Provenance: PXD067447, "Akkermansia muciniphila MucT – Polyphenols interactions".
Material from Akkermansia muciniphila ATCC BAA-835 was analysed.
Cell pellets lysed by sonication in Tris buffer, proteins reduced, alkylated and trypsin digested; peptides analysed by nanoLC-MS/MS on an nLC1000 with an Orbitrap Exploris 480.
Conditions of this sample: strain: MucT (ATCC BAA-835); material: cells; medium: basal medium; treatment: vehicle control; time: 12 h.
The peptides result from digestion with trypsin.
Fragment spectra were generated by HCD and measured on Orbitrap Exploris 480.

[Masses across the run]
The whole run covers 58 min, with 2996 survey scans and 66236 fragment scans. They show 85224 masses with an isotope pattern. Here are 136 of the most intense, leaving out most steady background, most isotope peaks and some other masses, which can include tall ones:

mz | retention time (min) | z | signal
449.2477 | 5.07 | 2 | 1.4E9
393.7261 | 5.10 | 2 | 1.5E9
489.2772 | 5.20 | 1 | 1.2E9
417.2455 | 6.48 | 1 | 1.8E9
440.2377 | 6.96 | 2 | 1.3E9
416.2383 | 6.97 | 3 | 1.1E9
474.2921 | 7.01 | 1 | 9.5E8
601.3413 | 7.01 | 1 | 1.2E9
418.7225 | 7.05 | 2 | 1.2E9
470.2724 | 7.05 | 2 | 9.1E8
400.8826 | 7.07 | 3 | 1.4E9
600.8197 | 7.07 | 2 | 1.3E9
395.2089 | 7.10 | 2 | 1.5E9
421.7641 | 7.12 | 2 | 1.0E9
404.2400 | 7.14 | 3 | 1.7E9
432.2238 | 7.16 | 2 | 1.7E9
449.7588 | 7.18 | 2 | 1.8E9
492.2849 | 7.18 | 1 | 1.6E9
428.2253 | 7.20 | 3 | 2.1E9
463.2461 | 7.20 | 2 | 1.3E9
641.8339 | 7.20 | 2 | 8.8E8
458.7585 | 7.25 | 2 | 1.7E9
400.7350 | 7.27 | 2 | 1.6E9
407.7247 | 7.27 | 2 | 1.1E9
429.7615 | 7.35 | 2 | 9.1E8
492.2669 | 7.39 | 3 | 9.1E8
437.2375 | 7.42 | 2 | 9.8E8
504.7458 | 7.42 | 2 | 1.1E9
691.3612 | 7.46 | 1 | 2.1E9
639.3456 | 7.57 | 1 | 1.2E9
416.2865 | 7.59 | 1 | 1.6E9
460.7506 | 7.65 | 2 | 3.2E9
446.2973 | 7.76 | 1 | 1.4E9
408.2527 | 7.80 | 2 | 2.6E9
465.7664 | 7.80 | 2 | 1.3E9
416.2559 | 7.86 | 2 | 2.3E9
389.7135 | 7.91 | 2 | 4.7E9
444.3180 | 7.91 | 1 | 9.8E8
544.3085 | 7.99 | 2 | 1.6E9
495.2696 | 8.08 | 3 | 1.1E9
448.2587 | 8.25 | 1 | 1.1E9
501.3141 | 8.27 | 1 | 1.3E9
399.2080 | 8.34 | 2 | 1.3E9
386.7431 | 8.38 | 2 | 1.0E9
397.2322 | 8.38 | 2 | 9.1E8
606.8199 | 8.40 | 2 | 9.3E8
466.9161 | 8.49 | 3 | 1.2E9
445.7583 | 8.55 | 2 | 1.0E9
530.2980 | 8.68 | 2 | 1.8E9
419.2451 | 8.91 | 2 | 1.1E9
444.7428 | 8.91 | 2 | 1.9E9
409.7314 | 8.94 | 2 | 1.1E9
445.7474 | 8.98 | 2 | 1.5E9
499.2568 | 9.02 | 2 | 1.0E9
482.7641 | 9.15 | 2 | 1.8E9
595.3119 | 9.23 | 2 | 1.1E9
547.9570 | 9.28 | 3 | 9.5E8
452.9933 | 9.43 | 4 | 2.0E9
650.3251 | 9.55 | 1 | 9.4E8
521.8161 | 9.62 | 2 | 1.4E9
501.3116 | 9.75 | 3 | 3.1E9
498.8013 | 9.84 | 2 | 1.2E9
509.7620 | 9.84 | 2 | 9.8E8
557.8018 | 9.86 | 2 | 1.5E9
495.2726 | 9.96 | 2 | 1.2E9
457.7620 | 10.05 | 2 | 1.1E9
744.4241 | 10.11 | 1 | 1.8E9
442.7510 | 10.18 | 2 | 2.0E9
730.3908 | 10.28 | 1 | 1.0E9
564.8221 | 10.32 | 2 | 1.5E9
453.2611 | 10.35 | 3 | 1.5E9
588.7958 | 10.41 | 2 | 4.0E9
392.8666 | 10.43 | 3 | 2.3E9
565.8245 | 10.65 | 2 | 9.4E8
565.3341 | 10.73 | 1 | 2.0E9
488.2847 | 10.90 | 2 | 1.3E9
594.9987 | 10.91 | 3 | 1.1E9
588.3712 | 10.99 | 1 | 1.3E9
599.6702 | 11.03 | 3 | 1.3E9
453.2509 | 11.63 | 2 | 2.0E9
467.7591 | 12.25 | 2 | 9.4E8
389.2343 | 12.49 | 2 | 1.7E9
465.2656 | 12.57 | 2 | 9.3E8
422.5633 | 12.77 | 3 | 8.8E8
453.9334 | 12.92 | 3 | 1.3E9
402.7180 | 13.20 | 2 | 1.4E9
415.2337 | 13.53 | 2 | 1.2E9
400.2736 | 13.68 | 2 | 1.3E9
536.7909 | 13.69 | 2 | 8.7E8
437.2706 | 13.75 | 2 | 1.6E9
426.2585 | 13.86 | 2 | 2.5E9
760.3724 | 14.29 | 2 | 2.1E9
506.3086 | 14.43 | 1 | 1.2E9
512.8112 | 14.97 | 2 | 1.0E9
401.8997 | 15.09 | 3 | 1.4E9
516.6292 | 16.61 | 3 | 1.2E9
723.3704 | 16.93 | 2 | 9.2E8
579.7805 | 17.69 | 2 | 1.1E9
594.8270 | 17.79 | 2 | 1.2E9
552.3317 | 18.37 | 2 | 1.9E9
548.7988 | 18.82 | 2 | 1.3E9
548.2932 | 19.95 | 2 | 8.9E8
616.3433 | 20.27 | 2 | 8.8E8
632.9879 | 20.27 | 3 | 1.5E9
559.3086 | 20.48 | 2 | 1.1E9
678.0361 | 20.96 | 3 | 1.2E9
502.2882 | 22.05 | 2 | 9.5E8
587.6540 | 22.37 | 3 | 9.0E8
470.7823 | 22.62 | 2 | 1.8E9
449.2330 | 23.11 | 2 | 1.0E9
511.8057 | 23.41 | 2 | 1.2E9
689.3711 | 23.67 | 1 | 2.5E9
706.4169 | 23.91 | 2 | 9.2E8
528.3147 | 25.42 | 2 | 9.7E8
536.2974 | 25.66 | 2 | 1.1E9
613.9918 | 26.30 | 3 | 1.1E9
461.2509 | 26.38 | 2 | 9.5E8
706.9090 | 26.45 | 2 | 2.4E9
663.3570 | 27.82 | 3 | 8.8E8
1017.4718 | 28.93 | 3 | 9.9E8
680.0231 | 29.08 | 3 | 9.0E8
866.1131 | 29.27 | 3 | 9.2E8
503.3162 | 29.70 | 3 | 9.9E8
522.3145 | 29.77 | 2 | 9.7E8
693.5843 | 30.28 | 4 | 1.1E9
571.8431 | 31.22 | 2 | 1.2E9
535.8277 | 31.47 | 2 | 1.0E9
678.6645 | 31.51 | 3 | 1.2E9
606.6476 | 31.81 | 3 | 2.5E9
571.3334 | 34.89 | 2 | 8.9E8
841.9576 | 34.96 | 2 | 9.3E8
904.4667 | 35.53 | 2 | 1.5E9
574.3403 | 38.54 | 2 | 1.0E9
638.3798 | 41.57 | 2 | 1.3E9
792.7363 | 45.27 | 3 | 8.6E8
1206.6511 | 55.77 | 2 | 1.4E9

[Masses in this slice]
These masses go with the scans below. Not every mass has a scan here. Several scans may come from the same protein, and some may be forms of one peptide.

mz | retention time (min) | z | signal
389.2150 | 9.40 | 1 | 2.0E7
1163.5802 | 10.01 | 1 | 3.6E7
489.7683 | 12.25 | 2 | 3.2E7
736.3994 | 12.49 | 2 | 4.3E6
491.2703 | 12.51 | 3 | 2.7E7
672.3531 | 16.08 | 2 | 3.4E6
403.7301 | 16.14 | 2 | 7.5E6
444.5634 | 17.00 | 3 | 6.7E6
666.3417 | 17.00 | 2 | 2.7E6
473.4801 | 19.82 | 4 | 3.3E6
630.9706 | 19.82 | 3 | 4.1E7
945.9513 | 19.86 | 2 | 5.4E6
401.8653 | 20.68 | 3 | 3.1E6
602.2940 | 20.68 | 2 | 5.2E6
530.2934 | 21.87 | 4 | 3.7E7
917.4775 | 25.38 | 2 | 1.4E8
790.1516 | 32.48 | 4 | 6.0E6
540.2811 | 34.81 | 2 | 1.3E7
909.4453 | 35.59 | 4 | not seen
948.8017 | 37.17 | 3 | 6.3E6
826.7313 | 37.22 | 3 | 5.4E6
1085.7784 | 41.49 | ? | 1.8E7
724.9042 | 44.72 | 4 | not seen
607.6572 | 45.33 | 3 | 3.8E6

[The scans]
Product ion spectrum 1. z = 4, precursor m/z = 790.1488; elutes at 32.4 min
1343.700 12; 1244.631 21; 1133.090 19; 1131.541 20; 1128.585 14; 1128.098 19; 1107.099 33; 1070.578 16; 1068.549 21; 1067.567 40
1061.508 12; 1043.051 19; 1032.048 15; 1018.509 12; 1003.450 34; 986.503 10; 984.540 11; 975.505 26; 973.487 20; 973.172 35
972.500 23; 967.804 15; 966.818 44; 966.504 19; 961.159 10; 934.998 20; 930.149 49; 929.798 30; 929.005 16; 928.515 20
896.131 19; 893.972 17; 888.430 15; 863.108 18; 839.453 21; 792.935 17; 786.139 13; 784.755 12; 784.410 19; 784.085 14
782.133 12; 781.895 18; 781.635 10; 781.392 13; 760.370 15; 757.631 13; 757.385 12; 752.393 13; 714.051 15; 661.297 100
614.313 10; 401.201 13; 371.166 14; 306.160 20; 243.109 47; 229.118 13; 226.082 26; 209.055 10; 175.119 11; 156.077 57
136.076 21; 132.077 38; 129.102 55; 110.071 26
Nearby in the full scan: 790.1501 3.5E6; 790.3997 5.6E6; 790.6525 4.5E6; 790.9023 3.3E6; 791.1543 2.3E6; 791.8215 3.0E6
Fragment ions: 175.119 y1, 306.160 y2, 661.297 y5, 760.370 y6, 888.430 y7, 1003.450 y8, 1131.541 y9, 1244.631 y10, 1343.700 y11, 792.935 y13^2+, 893.972 y15^2+, 975.505 y16^2+, 1032.048 y17^2+, 1067.567 y18^2+, 1133.090 y19^2+, 863.108 y22^3+, 896.131 y23^3+, 929.798 y24^3+, 972.500 y25^3+, 243.109 b2, 371.166 b3, 757.385 b20^3+, 614.313 y10-17^2+, 966.504 y16-18^2+, 226.082 b2-17, 229.118 int. DL, 110.071 imm. H, 136.076 imm. Y
Plausible peptides:
1. NQQTVANHMAIYSDLKVLKDQVPEEMR	firm, 99%
From: Sulfatase (Amuc_1074, B2UR15)

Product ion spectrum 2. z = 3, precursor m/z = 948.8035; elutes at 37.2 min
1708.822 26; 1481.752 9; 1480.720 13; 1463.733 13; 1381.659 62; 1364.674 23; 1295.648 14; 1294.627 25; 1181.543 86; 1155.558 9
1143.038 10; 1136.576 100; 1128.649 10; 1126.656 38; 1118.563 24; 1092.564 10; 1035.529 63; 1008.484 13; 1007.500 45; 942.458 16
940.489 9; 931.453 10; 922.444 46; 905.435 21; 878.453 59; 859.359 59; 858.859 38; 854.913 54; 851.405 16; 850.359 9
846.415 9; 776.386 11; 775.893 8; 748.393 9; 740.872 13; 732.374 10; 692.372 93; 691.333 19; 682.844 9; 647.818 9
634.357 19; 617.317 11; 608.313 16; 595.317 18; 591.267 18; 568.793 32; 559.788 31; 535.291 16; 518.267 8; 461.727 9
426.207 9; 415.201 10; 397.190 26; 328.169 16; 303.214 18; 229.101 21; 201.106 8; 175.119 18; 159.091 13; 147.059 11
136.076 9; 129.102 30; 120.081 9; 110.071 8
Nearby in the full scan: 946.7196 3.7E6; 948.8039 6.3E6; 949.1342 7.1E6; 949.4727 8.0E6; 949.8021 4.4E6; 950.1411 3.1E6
Fragment ions: none made
Plausible peptides: unknown

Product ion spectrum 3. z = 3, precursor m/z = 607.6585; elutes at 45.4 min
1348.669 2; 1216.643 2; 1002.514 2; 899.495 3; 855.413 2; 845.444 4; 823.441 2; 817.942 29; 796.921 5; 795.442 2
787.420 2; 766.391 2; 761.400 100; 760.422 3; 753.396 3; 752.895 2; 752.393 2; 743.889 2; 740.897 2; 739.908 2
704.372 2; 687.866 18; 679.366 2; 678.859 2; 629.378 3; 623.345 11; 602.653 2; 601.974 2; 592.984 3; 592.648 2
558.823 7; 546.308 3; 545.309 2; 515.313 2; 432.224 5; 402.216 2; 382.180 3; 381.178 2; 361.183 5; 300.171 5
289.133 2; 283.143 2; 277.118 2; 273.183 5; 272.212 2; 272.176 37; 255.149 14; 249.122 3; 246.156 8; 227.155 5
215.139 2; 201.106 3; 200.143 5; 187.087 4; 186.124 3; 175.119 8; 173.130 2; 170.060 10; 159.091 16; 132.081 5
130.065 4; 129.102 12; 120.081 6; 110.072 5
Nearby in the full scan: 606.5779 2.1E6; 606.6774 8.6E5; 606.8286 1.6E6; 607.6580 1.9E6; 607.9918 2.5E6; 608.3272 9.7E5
Fragment ions: 175.119 y1, 629.378 y5, 760.422 y6, 515.313 y8^2+, 558.823 y9^2+, 623.345 y10^2+, 687.866 y11^2+, 761.400 y12^2+, 817.942 y13^2+, 300.171 b2, 289.133 y2-17, 402.216 y3-17, 899.495 y7-17, 678.859 y11-18^2+, 752.393 y12-18^2+, 272.176 a2, 249.122 int. FE-28, 277.118 int. FE, 120.081 imm. F, 159.091 imm. W, 679.366 y11-18^2+ iso1, 752.895 y12-18^2+ iso1, 753.396 y12-18^2+ iso2
Plausible peptides:
1. WIFEESLRMPLIMR	firm, 99%
From: Sulfatase (Amuc_1074, B2UR15)

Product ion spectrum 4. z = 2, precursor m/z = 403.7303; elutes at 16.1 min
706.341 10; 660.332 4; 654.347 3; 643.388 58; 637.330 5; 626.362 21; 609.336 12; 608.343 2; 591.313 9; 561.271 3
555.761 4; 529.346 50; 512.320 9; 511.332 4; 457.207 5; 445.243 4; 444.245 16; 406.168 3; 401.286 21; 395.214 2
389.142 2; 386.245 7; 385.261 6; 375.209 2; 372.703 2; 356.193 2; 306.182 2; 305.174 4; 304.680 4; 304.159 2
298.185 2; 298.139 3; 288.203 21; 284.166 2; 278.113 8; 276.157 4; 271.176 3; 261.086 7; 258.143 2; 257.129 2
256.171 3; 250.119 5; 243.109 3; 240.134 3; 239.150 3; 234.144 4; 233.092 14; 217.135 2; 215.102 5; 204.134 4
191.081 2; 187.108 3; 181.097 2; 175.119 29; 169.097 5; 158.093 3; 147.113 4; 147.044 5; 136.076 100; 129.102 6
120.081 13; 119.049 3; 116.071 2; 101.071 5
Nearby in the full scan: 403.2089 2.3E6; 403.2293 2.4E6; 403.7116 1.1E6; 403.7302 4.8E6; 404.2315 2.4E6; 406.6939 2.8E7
Fragment ions: 175.119 y1, 288.203 y2, 401.286 y3, 529.346 y5, 278.113 b2, 406.168 b4, 158.093 y1-17, 271.176 y2-17, 512.320 y5-17, 261.086 b2-17, 389.142 b4-17, 250.119 a2, 395.214 parent-17^2+, 136.076 imm. Y
Plausible peptides:
1. NYGALLR	good, 85%
2. YNGALLR	speculative, 15%
The order of two neighbouring residues is in doubt.
From: Glycosyl transferase family 1 domain-containing protein (CXU22_08755, A0A2N8HD49)

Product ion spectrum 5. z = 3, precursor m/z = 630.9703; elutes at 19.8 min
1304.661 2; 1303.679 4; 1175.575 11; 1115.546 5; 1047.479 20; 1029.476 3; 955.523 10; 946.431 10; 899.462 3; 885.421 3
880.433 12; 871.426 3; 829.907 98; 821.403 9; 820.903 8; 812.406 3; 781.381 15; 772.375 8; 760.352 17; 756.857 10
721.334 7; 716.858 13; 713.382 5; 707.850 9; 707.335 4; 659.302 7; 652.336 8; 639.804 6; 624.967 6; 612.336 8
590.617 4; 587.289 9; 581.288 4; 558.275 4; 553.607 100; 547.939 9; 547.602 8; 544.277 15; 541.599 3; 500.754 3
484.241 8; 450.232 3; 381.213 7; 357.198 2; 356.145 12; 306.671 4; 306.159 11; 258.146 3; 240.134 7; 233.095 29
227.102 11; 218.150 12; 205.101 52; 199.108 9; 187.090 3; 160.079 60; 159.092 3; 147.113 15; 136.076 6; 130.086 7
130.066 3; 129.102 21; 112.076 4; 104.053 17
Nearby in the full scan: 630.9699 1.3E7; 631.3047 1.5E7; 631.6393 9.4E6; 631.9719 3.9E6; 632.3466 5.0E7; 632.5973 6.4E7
Fragment ions: 147.113 y1, 218.150 y2, 381.213 y3, 544.277 y4, 659.302 y5, 760.352 y6, 946.431 y7, 1047.479 y8, 1175.575 y9, 1303.679 y10, 652.336 y10^2+, 716.858 y11^2+, 781.381 y12^2+, 829.907 y13^2+, 553.607 y13^3+, 880.433 y14^2+, 587.289 y14^3+, 233.095 b2, 129.102 y1-18, 130.086 y1-17, 1029.476 y8-18, 707.850 y11-18^2+, 772.375 y12-18^2+, 820.903 y13-18^2+, 871.426 y14-18^2+, 205.101 a2, 624.967 parent-18^3+, 199.108 int. TP, 227.102 int. PE, 240.134 int. EK-18, 258.146 int. EK, 356.145 int. PEE, 484.241 int. PEEK, 612.336 int. PEEKK, 713.382 int. PEEKKT, 104.053 imm. M, 136.076 imm. Y, 159.092 imm. W, 821.403 y13-18^2+ iso1
Plausible peptides:
1. MTPEEKKTWTDYYAK	firm, 99%
From: Sulfatase (Amuc_1074, B2UR15)

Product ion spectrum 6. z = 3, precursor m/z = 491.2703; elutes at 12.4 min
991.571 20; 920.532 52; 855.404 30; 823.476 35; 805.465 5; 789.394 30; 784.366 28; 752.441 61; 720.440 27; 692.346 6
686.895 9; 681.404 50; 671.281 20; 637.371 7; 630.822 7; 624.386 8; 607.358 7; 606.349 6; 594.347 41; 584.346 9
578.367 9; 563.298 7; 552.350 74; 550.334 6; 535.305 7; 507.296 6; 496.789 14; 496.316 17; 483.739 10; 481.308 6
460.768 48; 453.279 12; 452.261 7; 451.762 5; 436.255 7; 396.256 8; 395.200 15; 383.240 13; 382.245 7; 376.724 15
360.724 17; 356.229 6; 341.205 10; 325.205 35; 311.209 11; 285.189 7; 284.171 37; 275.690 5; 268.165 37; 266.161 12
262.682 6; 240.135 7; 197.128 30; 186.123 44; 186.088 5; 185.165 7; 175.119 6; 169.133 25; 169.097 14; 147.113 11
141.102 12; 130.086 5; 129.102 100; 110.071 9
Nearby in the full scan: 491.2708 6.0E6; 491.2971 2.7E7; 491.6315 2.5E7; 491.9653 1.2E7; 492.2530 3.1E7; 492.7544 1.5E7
Fragment ions: 147.113 y1, 563.298 y4, 692.346 y5, 789.394 y6, 395.200 y6^2+, 584.346 b5, 129.102 y1-18, 130.086 y1-17, 185.165 a2
Plausible peptides:
1. VLKDQVPEEMRK	good, 90%
From: Sulfatase (Amuc_1074, B2UR15)
Likely also present: VGKPVAPAAGQLVHK/3 at m/z 491.30, with 284.171 y2, 382.245 b4, 383.240 y3, 552.350 b6, 624.386 y5, 681.404 y6, 720.440 b8, 752.441 y7, 823.476 y8, 920.532 y9, 991.571 y10

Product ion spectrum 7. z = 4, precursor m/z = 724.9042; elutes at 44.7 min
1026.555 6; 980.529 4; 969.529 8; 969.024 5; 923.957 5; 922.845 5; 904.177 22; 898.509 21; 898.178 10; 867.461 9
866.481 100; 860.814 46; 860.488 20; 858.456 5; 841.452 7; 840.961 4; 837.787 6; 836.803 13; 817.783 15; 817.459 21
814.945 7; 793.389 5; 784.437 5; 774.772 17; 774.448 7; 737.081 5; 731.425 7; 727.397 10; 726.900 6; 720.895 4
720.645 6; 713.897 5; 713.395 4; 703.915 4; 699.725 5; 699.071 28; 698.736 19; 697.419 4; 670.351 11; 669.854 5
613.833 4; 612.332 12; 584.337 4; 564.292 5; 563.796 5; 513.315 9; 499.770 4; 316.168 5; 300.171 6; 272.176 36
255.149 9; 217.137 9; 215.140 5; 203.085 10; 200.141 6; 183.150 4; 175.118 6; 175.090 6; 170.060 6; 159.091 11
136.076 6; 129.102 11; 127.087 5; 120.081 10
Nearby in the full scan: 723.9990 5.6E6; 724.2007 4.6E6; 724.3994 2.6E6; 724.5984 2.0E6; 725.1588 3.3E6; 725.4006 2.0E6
Fragment ions: 175.118 y1, 513.315 y5, 731.425 y19^3+, 774.448 y20^3+, 817.459 y21^3+, 866.481 y22^3+, 904.177 y23^3+, 300.171 b2, 272.176 a2, 720.645 parent-17^4+, 120.081 imm. F, 159.091 imm. W, 720.895 parent-17^4+ iso1
Plausible peptides:
1. WIFEESLRMPLIMRWPGKIPAGIR	good, 90%
From: Sulfatase (Amuc_1074, B2UR15)

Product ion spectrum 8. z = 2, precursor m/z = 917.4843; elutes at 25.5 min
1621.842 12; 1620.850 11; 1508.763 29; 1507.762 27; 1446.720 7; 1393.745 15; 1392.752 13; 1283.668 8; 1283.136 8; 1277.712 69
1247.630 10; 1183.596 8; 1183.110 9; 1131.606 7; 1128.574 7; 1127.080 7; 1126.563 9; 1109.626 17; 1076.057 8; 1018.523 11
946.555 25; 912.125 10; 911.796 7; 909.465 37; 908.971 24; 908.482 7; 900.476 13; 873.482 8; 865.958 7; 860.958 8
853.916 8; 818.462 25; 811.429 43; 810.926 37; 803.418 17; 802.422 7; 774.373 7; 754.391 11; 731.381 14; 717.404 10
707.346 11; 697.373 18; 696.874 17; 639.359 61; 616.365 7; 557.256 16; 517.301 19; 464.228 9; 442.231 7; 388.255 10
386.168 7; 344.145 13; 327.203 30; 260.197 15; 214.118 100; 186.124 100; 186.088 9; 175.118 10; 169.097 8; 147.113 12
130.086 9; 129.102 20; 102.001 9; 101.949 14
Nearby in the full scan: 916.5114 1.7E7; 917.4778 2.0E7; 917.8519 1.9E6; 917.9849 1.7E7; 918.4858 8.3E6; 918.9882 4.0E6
Fragment ions: 147.113 y1, 260.197 y2, 388.255 y3, 517.301 y4, 616.365 y5, 818.462 y7, 946.555 y8, 1109.626 y9, 1277.712 y11, 639.359 y11^2+, 1392.752 y12, 696.874 y12^2+, 1507.762 y13, 754.391 y13^2+, 1620.850 y14, 810.926 y14^2+, 214.118 b2, 327.203 b3, 442.231 b4, 557.256 b5, 1446.720 b13, 129.102 y1-18, 130.086 y1-17, 802.422 y14-17^2+, 186.124 a2, 908.482 parent-18^2+, 908.971 parent-17^2+, 169.097 int. PA, 344.145 int. IDD, 697.373 y12^2+ iso1, 811.429 y14^2+ iso1, 909.465 parent-17^2+ iso1, 1393.745 y12 iso1, 1508.763 y13 iso1, 1621.842 y14 iso1
Plausible peptides:
1. NVIDDPAYKTTVEQLK	firm, 99%
From: Sulfatase (Amuc_1074, B2UR15)

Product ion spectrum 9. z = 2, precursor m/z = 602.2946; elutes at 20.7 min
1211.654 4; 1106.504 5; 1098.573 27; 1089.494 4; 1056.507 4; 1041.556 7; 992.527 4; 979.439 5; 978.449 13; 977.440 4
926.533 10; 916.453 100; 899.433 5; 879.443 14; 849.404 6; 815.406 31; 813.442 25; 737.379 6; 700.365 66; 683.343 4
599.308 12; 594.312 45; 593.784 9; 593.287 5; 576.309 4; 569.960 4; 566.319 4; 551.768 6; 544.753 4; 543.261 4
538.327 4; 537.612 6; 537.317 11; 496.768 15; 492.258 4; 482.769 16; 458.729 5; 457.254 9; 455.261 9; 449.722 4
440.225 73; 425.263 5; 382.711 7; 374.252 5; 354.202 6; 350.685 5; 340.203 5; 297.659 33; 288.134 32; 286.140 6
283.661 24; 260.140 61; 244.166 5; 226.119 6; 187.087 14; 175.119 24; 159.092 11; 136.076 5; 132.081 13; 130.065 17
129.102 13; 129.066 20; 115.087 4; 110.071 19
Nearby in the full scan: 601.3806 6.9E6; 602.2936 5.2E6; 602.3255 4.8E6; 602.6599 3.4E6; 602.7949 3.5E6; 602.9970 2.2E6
Fragment ions: 175.119 y1, 374.252 y3, 537.317 y4, 815.406 y6, 916.453 y7, 458.729 y7^2+, 551.768 y8^2+, 288.134 b2, 683.343 y5-17, 899.433 y7-17, 449.722 y7-18^2+, 543.261 y8-17^2+, 260.140 a2, 593.287 parent-18^2+, 593.784 parent-17^2+, 136.076 imm. Y, 159.092 imm. W
Plausible peptides:
1. TWTDYYAKR	firm, 99%
From: Sulfatase (Amuc_1074, B2UR15)

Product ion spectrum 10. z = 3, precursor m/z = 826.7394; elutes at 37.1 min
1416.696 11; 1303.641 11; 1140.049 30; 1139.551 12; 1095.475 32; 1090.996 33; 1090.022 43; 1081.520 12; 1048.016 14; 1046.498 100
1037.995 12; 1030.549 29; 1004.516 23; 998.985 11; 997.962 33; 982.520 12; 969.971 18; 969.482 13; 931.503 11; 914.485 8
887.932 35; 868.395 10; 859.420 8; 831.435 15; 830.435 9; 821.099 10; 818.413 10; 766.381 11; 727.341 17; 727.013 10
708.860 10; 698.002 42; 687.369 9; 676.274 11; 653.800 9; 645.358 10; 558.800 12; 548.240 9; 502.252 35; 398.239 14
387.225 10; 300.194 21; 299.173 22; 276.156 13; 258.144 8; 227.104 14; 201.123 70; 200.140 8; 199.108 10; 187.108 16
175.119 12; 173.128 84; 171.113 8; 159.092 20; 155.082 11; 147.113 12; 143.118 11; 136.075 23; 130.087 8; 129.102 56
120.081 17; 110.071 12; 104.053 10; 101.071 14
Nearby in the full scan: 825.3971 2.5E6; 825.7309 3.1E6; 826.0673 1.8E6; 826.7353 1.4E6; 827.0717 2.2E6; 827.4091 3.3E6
Fragment ions: 147.113 y1, 276.156 y2, 502.252 y4, 1303.641 y11, 1416.696 y12, 708.860 y12^2+, 766.381 y13^2+, 859.420 y14^2+, 887.932 y15^2+, 997.962 y17^2+, 1046.498 y18^2+, 1090.022 y19^2+, 727.013 y19^3+, 1139.551 y20^2+, 201.123 b2, 300.194 b3, 387.225 b4, 129.102 y1-18, 130.087 y1-17, 258.144 y2-18, 1037.995 y18-17^2+, 173.128 a2, 143.118 int. LG-28, 155.082 int. PG, 171.113 int. LG, 187.108 int. VS, 199.108 int. TP, 227.104 int. PE, 676.274 int. PGYGWD, 104.053 imm. M, 136.075 imm. Y, 159.092 imm. W, 727.341 y19^3+ iso1, 1140.049 y20^2+ iso1
Plausible peptides:
1. SIVSPGYGWDLGELNRMTPEEK	firm, 99%
From: Sulfatase (Amuc_1074, B2UR15)

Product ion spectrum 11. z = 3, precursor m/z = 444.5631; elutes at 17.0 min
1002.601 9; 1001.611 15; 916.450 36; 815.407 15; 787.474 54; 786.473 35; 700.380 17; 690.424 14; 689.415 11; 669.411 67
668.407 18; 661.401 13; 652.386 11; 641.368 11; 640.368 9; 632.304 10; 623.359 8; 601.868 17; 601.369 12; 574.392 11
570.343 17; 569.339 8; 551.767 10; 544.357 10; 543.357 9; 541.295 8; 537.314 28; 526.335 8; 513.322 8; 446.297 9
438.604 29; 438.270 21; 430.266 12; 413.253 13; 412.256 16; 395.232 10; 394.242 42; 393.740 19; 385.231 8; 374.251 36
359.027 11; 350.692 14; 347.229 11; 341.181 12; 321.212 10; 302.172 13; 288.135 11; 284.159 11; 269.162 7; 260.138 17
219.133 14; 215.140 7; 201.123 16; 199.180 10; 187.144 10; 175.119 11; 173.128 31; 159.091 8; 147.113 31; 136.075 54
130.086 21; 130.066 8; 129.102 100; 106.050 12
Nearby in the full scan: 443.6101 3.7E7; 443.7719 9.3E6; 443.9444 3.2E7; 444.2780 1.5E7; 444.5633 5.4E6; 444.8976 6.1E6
Against scan 9, this peptide measures about 128.09 Da heavier. Recurring here: scan 9's y1, y3, y4, y6, y7 and y8^2+.
Fragment ions: 175.119 y1, 374.251 y3, 537.314 y4, 269.162 y4^2+, 700.380 y5, 350.692 y5^2+, 815.407 y6, 916.450 y7, 551.767 y8^2+, 632.304 b5, 136.075 imm. Y, 159.091 imm. W
Plausible peptides:
1. KTWTDYYAKR	firm, 99%
From: Sulfatase (Amuc_1074, B2UR15)
Likely also present: KSITLPDKVTVK/3 at m/z 443.61, with 147.113 y1, 347.229 y3, 430.266 b4, 446.297 y4, 574.392 y5, 689.415 y6, 786.473 y7

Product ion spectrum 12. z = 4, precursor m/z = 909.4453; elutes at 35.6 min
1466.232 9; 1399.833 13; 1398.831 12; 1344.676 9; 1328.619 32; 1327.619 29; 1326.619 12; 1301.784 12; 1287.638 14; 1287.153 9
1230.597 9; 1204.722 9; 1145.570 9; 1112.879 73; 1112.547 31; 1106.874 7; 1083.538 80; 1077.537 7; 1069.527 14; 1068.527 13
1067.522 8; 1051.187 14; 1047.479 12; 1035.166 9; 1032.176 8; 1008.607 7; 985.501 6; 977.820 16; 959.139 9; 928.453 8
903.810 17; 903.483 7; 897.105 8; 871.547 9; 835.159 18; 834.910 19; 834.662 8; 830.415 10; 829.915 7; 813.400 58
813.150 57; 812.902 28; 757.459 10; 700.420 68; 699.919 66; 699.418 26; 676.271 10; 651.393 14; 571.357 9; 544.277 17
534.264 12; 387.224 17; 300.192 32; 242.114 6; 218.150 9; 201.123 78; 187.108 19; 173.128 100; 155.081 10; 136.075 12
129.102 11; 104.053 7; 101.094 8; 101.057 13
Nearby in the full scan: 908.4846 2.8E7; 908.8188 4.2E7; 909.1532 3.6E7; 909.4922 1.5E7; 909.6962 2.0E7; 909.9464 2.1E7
Compared with scan 10, this peptide measures about 1156.56 Da heavier. Recurring here: scan 10's b2, b3 and b4. Moved by the same mass, divided by the ion's charge: scan 10's y12^2+ to 1287.153 (y21^2+ here), y13^2+ to 1344.676 (y22^2+ here), y19^3+ to 1112.547 (y28^3+ here).
Fragment ions: 218.150 y2, 544.277 y4, 1047.479 y8, 829.915 y13^2+, 1287.153 y21^2+, 1344.676 y22^2+, 977.820 y24^3+, 1032.176 y25^3+, 1051.187 y26^3+, 1112.547 y28^3+, 1145.570 y29^3+, 201.123 b2, 300.192 b3, 387.224 b4, 1230.597 b22^2+, 897.105 b24^3+, 959.139 b25^3+, 129.102 y1-18, 173.128 a2, 242.114 int. SPG, 676.271 int. PGYGWD, 104.053 imm. M, 136.075 imm. Y, 830.415 y13^2+ iso1, 1112.879 y28^3+ iso1
Plausible peptides:
1. SIVSPGYGWDLGELNRMTPEEKKTWTDYYAK	firm, 99%
From: Sulfatase (Amuc_1074, B2UR15)
Likely also present: YRVDGALYEMQPPPVHLSVPVISR/3 at m/z 908.48, with 534.264 b4, 571.357 y5, 757.459 y7, 1067.522 b9, 1326.619 b11

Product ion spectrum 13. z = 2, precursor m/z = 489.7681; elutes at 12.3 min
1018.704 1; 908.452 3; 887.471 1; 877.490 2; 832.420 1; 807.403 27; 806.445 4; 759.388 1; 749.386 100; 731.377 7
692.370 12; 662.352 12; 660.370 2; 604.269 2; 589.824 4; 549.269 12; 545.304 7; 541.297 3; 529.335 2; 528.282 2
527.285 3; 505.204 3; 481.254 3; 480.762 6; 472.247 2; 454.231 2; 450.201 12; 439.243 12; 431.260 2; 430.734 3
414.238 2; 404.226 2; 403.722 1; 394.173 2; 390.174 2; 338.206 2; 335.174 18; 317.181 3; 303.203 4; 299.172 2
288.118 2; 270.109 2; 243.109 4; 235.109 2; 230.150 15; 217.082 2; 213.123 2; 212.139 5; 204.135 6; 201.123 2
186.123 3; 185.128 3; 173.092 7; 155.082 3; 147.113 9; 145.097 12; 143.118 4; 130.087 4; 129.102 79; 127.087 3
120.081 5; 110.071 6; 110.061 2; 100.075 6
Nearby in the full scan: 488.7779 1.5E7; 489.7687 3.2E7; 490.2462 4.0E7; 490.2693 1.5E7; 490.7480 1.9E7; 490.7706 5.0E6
Fragment ions: 147.113 y1, 335.174 y3, 450.201 y4, 549.269 y5, 662.352 y6, 749.386 y7, 439.243 y8^2+, 230.150 b2, 317.181 b3, 529.335 b5, 832.420 b8, 129.102 y1-18, 130.087 y1-17, 731.377 y7-18, 430.734 y8-17^2+, 212.139 b2-18, 213.123 b2-17, 299.172 b3-18, 480.762 parent-18^2+, 481.254 parent-17^2+, 201.123 int. SL
Plausible peptides:
1. TKSLVDGMK	firm, 98%
From: Sulfatase (Amuc_1074, B2UR15)

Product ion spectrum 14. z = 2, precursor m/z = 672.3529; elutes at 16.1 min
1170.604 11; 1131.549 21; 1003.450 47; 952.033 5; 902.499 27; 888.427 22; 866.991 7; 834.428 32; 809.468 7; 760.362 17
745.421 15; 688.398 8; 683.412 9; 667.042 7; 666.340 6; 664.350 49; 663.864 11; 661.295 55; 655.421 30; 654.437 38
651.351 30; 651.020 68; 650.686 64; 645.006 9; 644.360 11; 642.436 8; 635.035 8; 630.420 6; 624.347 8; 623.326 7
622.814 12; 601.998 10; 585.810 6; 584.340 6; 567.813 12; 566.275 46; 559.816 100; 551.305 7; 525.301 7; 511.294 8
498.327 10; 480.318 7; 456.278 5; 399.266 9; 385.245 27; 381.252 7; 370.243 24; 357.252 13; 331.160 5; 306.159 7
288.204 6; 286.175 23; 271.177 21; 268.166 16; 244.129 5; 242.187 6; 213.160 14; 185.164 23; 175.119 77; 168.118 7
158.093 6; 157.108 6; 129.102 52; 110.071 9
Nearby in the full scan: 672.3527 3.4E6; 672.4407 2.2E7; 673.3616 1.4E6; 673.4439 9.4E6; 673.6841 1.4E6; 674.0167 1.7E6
Against scan 1, this peptide measures about 1813.87 Da lighter. Recurring here: scan 1's y1, y2, y5, y6, y7, y8 and y9.
Fragment ions: 175.119 y1, 306.159 y2, 661.295 y5, 760.362 y6, 888.427 y7, 1003.450 y8, 1131.549 y9, 566.275 y9^2+, 622.814 y10^2+, 213.160 b2, 456.278 b4, 584.340 b5, 683.412 b6, 157.108 y1-18, 158.093 y1-17, 185.164 a2
Plausible peptides:
1. VLKDQVPEEMR	firm, 99%
From: Sulfatase (Amuc_1074, B2UR15)

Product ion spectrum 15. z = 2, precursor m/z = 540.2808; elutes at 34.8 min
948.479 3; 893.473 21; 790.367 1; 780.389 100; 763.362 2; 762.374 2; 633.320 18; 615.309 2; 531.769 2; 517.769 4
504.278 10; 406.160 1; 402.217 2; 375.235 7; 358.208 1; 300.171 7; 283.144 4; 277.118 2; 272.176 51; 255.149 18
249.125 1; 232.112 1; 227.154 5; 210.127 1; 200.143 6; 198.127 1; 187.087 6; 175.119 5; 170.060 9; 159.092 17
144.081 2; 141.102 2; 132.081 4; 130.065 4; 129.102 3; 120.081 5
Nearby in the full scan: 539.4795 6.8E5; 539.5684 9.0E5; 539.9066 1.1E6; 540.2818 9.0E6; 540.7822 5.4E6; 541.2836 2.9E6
Fragment ions: 175.119 y1, 375.235 y3, 504.278 y4, 633.320 y5, 780.389 y6, 893.473 y7, 300.171 b2, 358.208 y3-17, 615.309 y5-18, 762.374 y6-18, 763.362 y6-17, 272.176 a2, 531.769 parent-17^2+, 249.125 int. FE-28, 277.118 int. FE, 406.160 int. FEE, 120.081 imm. F, 159.092 imm. W
Plausible peptides:
1. WIFEESLR	firm, 99%
From: Sulfatase (Amuc_1074, B2UR15)

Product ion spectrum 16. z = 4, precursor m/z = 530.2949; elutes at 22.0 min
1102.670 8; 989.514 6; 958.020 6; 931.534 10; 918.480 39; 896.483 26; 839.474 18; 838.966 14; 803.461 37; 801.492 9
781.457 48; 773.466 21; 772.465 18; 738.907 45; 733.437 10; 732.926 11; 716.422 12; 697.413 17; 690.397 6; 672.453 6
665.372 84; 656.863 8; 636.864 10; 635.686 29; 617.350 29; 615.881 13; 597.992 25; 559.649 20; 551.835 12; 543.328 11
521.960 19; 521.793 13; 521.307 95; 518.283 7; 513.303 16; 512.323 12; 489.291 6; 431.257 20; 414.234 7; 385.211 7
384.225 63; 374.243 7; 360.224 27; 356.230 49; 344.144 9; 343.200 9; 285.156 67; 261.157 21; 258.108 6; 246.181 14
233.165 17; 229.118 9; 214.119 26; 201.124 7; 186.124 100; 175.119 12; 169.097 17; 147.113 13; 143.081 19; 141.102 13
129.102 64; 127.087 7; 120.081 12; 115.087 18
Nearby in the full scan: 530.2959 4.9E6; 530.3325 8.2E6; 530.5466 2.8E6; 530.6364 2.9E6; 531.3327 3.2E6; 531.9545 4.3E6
Against scan 8, the neutral mass is about 284.20 Da heavier. Shared peaks include that scan's b2. Shifted by that mass, divided by the ion's charge: scan 8's y3 to 672.453 (y5 here), y4 to 801.492 (y6 here), y11^2+ to 781.457 (y13^2+ here), y12^2+ to 838.966 (y14^2+ here), y13^2+ to 896.483 (y15^2+ here).
Fragment ions: 175.119 y1, 672.453 y5, 801.492 y6, 551.835 y9^2+, 615.881 y10^2+, 697.413 y11^2+, 732.926 y12^2+, 781.457 y13^2+, 521.307 y13^3+, 838.966 y14^2+, 559.649 y14^3+, 896.483 y15^2+, 597.992 y15^3+, 635.686 y16^3+, 214.119 b2, 186.124 a2, 344.144 int. IDD, 839.474 y14^2+ iso1
Plausible peptides:
1. NVIDDPAYKTTVEQLKKR	firm, 99%
From: Sulfatase (Amuc_1074, B2UR15)
Likely also present: AADSVVEELK/2 at m/z 530.78, with 143.081 b2, 147.113 y1, 258.108 b3, 518.283 y4, 617.350 y5, 716.422 y6, 918.480 y8, 989.514 y9

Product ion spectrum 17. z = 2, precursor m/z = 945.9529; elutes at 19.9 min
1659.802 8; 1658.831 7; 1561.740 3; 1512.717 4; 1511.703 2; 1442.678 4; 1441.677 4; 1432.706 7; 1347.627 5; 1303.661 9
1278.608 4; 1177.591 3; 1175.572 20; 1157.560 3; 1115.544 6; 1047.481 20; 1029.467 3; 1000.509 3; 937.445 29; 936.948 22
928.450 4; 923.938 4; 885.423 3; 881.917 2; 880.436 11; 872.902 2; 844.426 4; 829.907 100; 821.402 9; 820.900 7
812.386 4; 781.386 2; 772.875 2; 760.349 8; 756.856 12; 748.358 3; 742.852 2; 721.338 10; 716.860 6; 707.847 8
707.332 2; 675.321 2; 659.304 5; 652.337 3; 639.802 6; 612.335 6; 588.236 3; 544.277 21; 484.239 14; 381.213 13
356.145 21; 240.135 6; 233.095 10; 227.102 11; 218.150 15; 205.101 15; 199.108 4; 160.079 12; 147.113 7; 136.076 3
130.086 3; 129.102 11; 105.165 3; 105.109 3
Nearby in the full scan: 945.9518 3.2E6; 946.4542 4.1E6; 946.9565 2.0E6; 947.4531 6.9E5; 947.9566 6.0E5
Same neutral mass as scan 5, at another charge and at about the same time. Recurring here: scan 5's y8, y9, y10, y10^2+, y11^2+, y12^2+, y13^2+ and y14^2+.
Fragment ions: 147.113 y1, 218.150 y2, 381.213 y3, 544.277 y4, 659.304 y5, 760.349 y6, 1047.481 y8, 1175.572 y9, 1303.661 y10, 652.337 y10^2+, 1432.706 y11, 716.860 y11^2+, 1561.740 y12, 781.386 y12^2+, 829.907 y13^2+, 880.436 y14^2+, 233.095 b2, 588.236 b5, 844.426 b7, 1347.627 b11, 872.902 b14^2+, 129.102 y1-18, 130.086 y1-17, 1029.467 y8-18, 1157.560 y9-18, 707.847 y11-18^2+, 772.875 y12-17^2+, 820.900 y13-18^2+, 821.402 y13-17^2+, 928.450 b8-17, 205.101 a2, 936.948 parent-18^2+, 937.445 parent-17^2+, 199.108 int. TP, 227.102 int. PE, 356.145 int. PEE, 484.239 int. PEEK, 612.335 int. PEEKK, 136.076 imm. Y
Plausible peptides:
1. MTPEEKKTWTDYYAK	firm, 99%
From: Sulfatase (Amuc_1074, B2UR15)

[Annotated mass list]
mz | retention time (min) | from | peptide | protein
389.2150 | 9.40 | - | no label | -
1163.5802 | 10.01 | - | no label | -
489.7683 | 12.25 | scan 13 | TKSLVDGMK | Sulfatase (B2UR15)
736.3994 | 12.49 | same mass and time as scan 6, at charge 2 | VLKDQVPEEMRK | Sulfatase (B2UR15)
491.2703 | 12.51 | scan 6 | VLKDQVPEEMRK | Sulfatase (B2UR15)
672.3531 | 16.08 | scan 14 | VLKDQVPEEMR | Sulfatase (B2UR15)
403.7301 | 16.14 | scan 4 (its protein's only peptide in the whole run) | NYGALLR | Glycosyl transferase family 1 domain-containing protein (A0A2N8HD49) (rests on one peptide)
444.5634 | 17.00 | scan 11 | KTWTDYYAKR | Sulfatase (B2UR15)
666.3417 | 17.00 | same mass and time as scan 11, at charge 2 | KTWTDYYAKR | Sulfatase (B2UR15)
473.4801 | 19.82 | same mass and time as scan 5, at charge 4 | MTPEEKKTWTDYYAK | Sulfatase (B2UR15)
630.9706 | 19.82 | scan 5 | MTPEEKKTWTDYYAK | Sulfatase (B2UR15)
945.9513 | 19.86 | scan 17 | MTPEEKKTWTDYYAK | Sulfatase (B2UR15)
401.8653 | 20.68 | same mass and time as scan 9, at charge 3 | TWTDYYAKR | Sulfatase (B2UR15)
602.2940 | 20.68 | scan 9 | TWTDYYAKR | Sulfatase (B2UR15)
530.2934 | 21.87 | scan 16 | NVIDDPAYKTTVEQLKKR | Sulfatase (B2UR15)
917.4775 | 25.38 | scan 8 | NVIDDPAYKTTVEQLK | Sulfatase (B2UR15)
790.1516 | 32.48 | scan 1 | NQQTVANHMAIYSDLKVLKDQVPEEMR | Sulfatase (B2UR15)
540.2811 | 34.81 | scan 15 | WIFEESLR | Sulfatase (B2UR15)
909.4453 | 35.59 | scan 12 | SIVSPGYGWDLGELNRMTPEEKKTWTDYYAK | Sulfatase (B2UR15)
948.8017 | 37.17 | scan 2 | no label | -
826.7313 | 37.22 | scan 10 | SIVSPGYGWDLGELNRMTPEEK | Sulfatase (B2UR15)
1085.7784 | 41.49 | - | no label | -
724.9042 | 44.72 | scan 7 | WIFEESLRMPLIMRWPGKIPAGIR | Sulfatase (B2UR15)
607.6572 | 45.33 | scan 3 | WIFEESLRMPLIMR | Sulfatase (B2UR15)

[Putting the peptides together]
- Scans 1, 3, 5, 6, 7, 8, 9, 10, 11, 12, 13, 14, 15, 16 and 17: 14 peptides of Sulfatase (Amuc_1074, B2UR15). These scans cover residues 244-312, 383-406 and 506-523 of its 552 residues.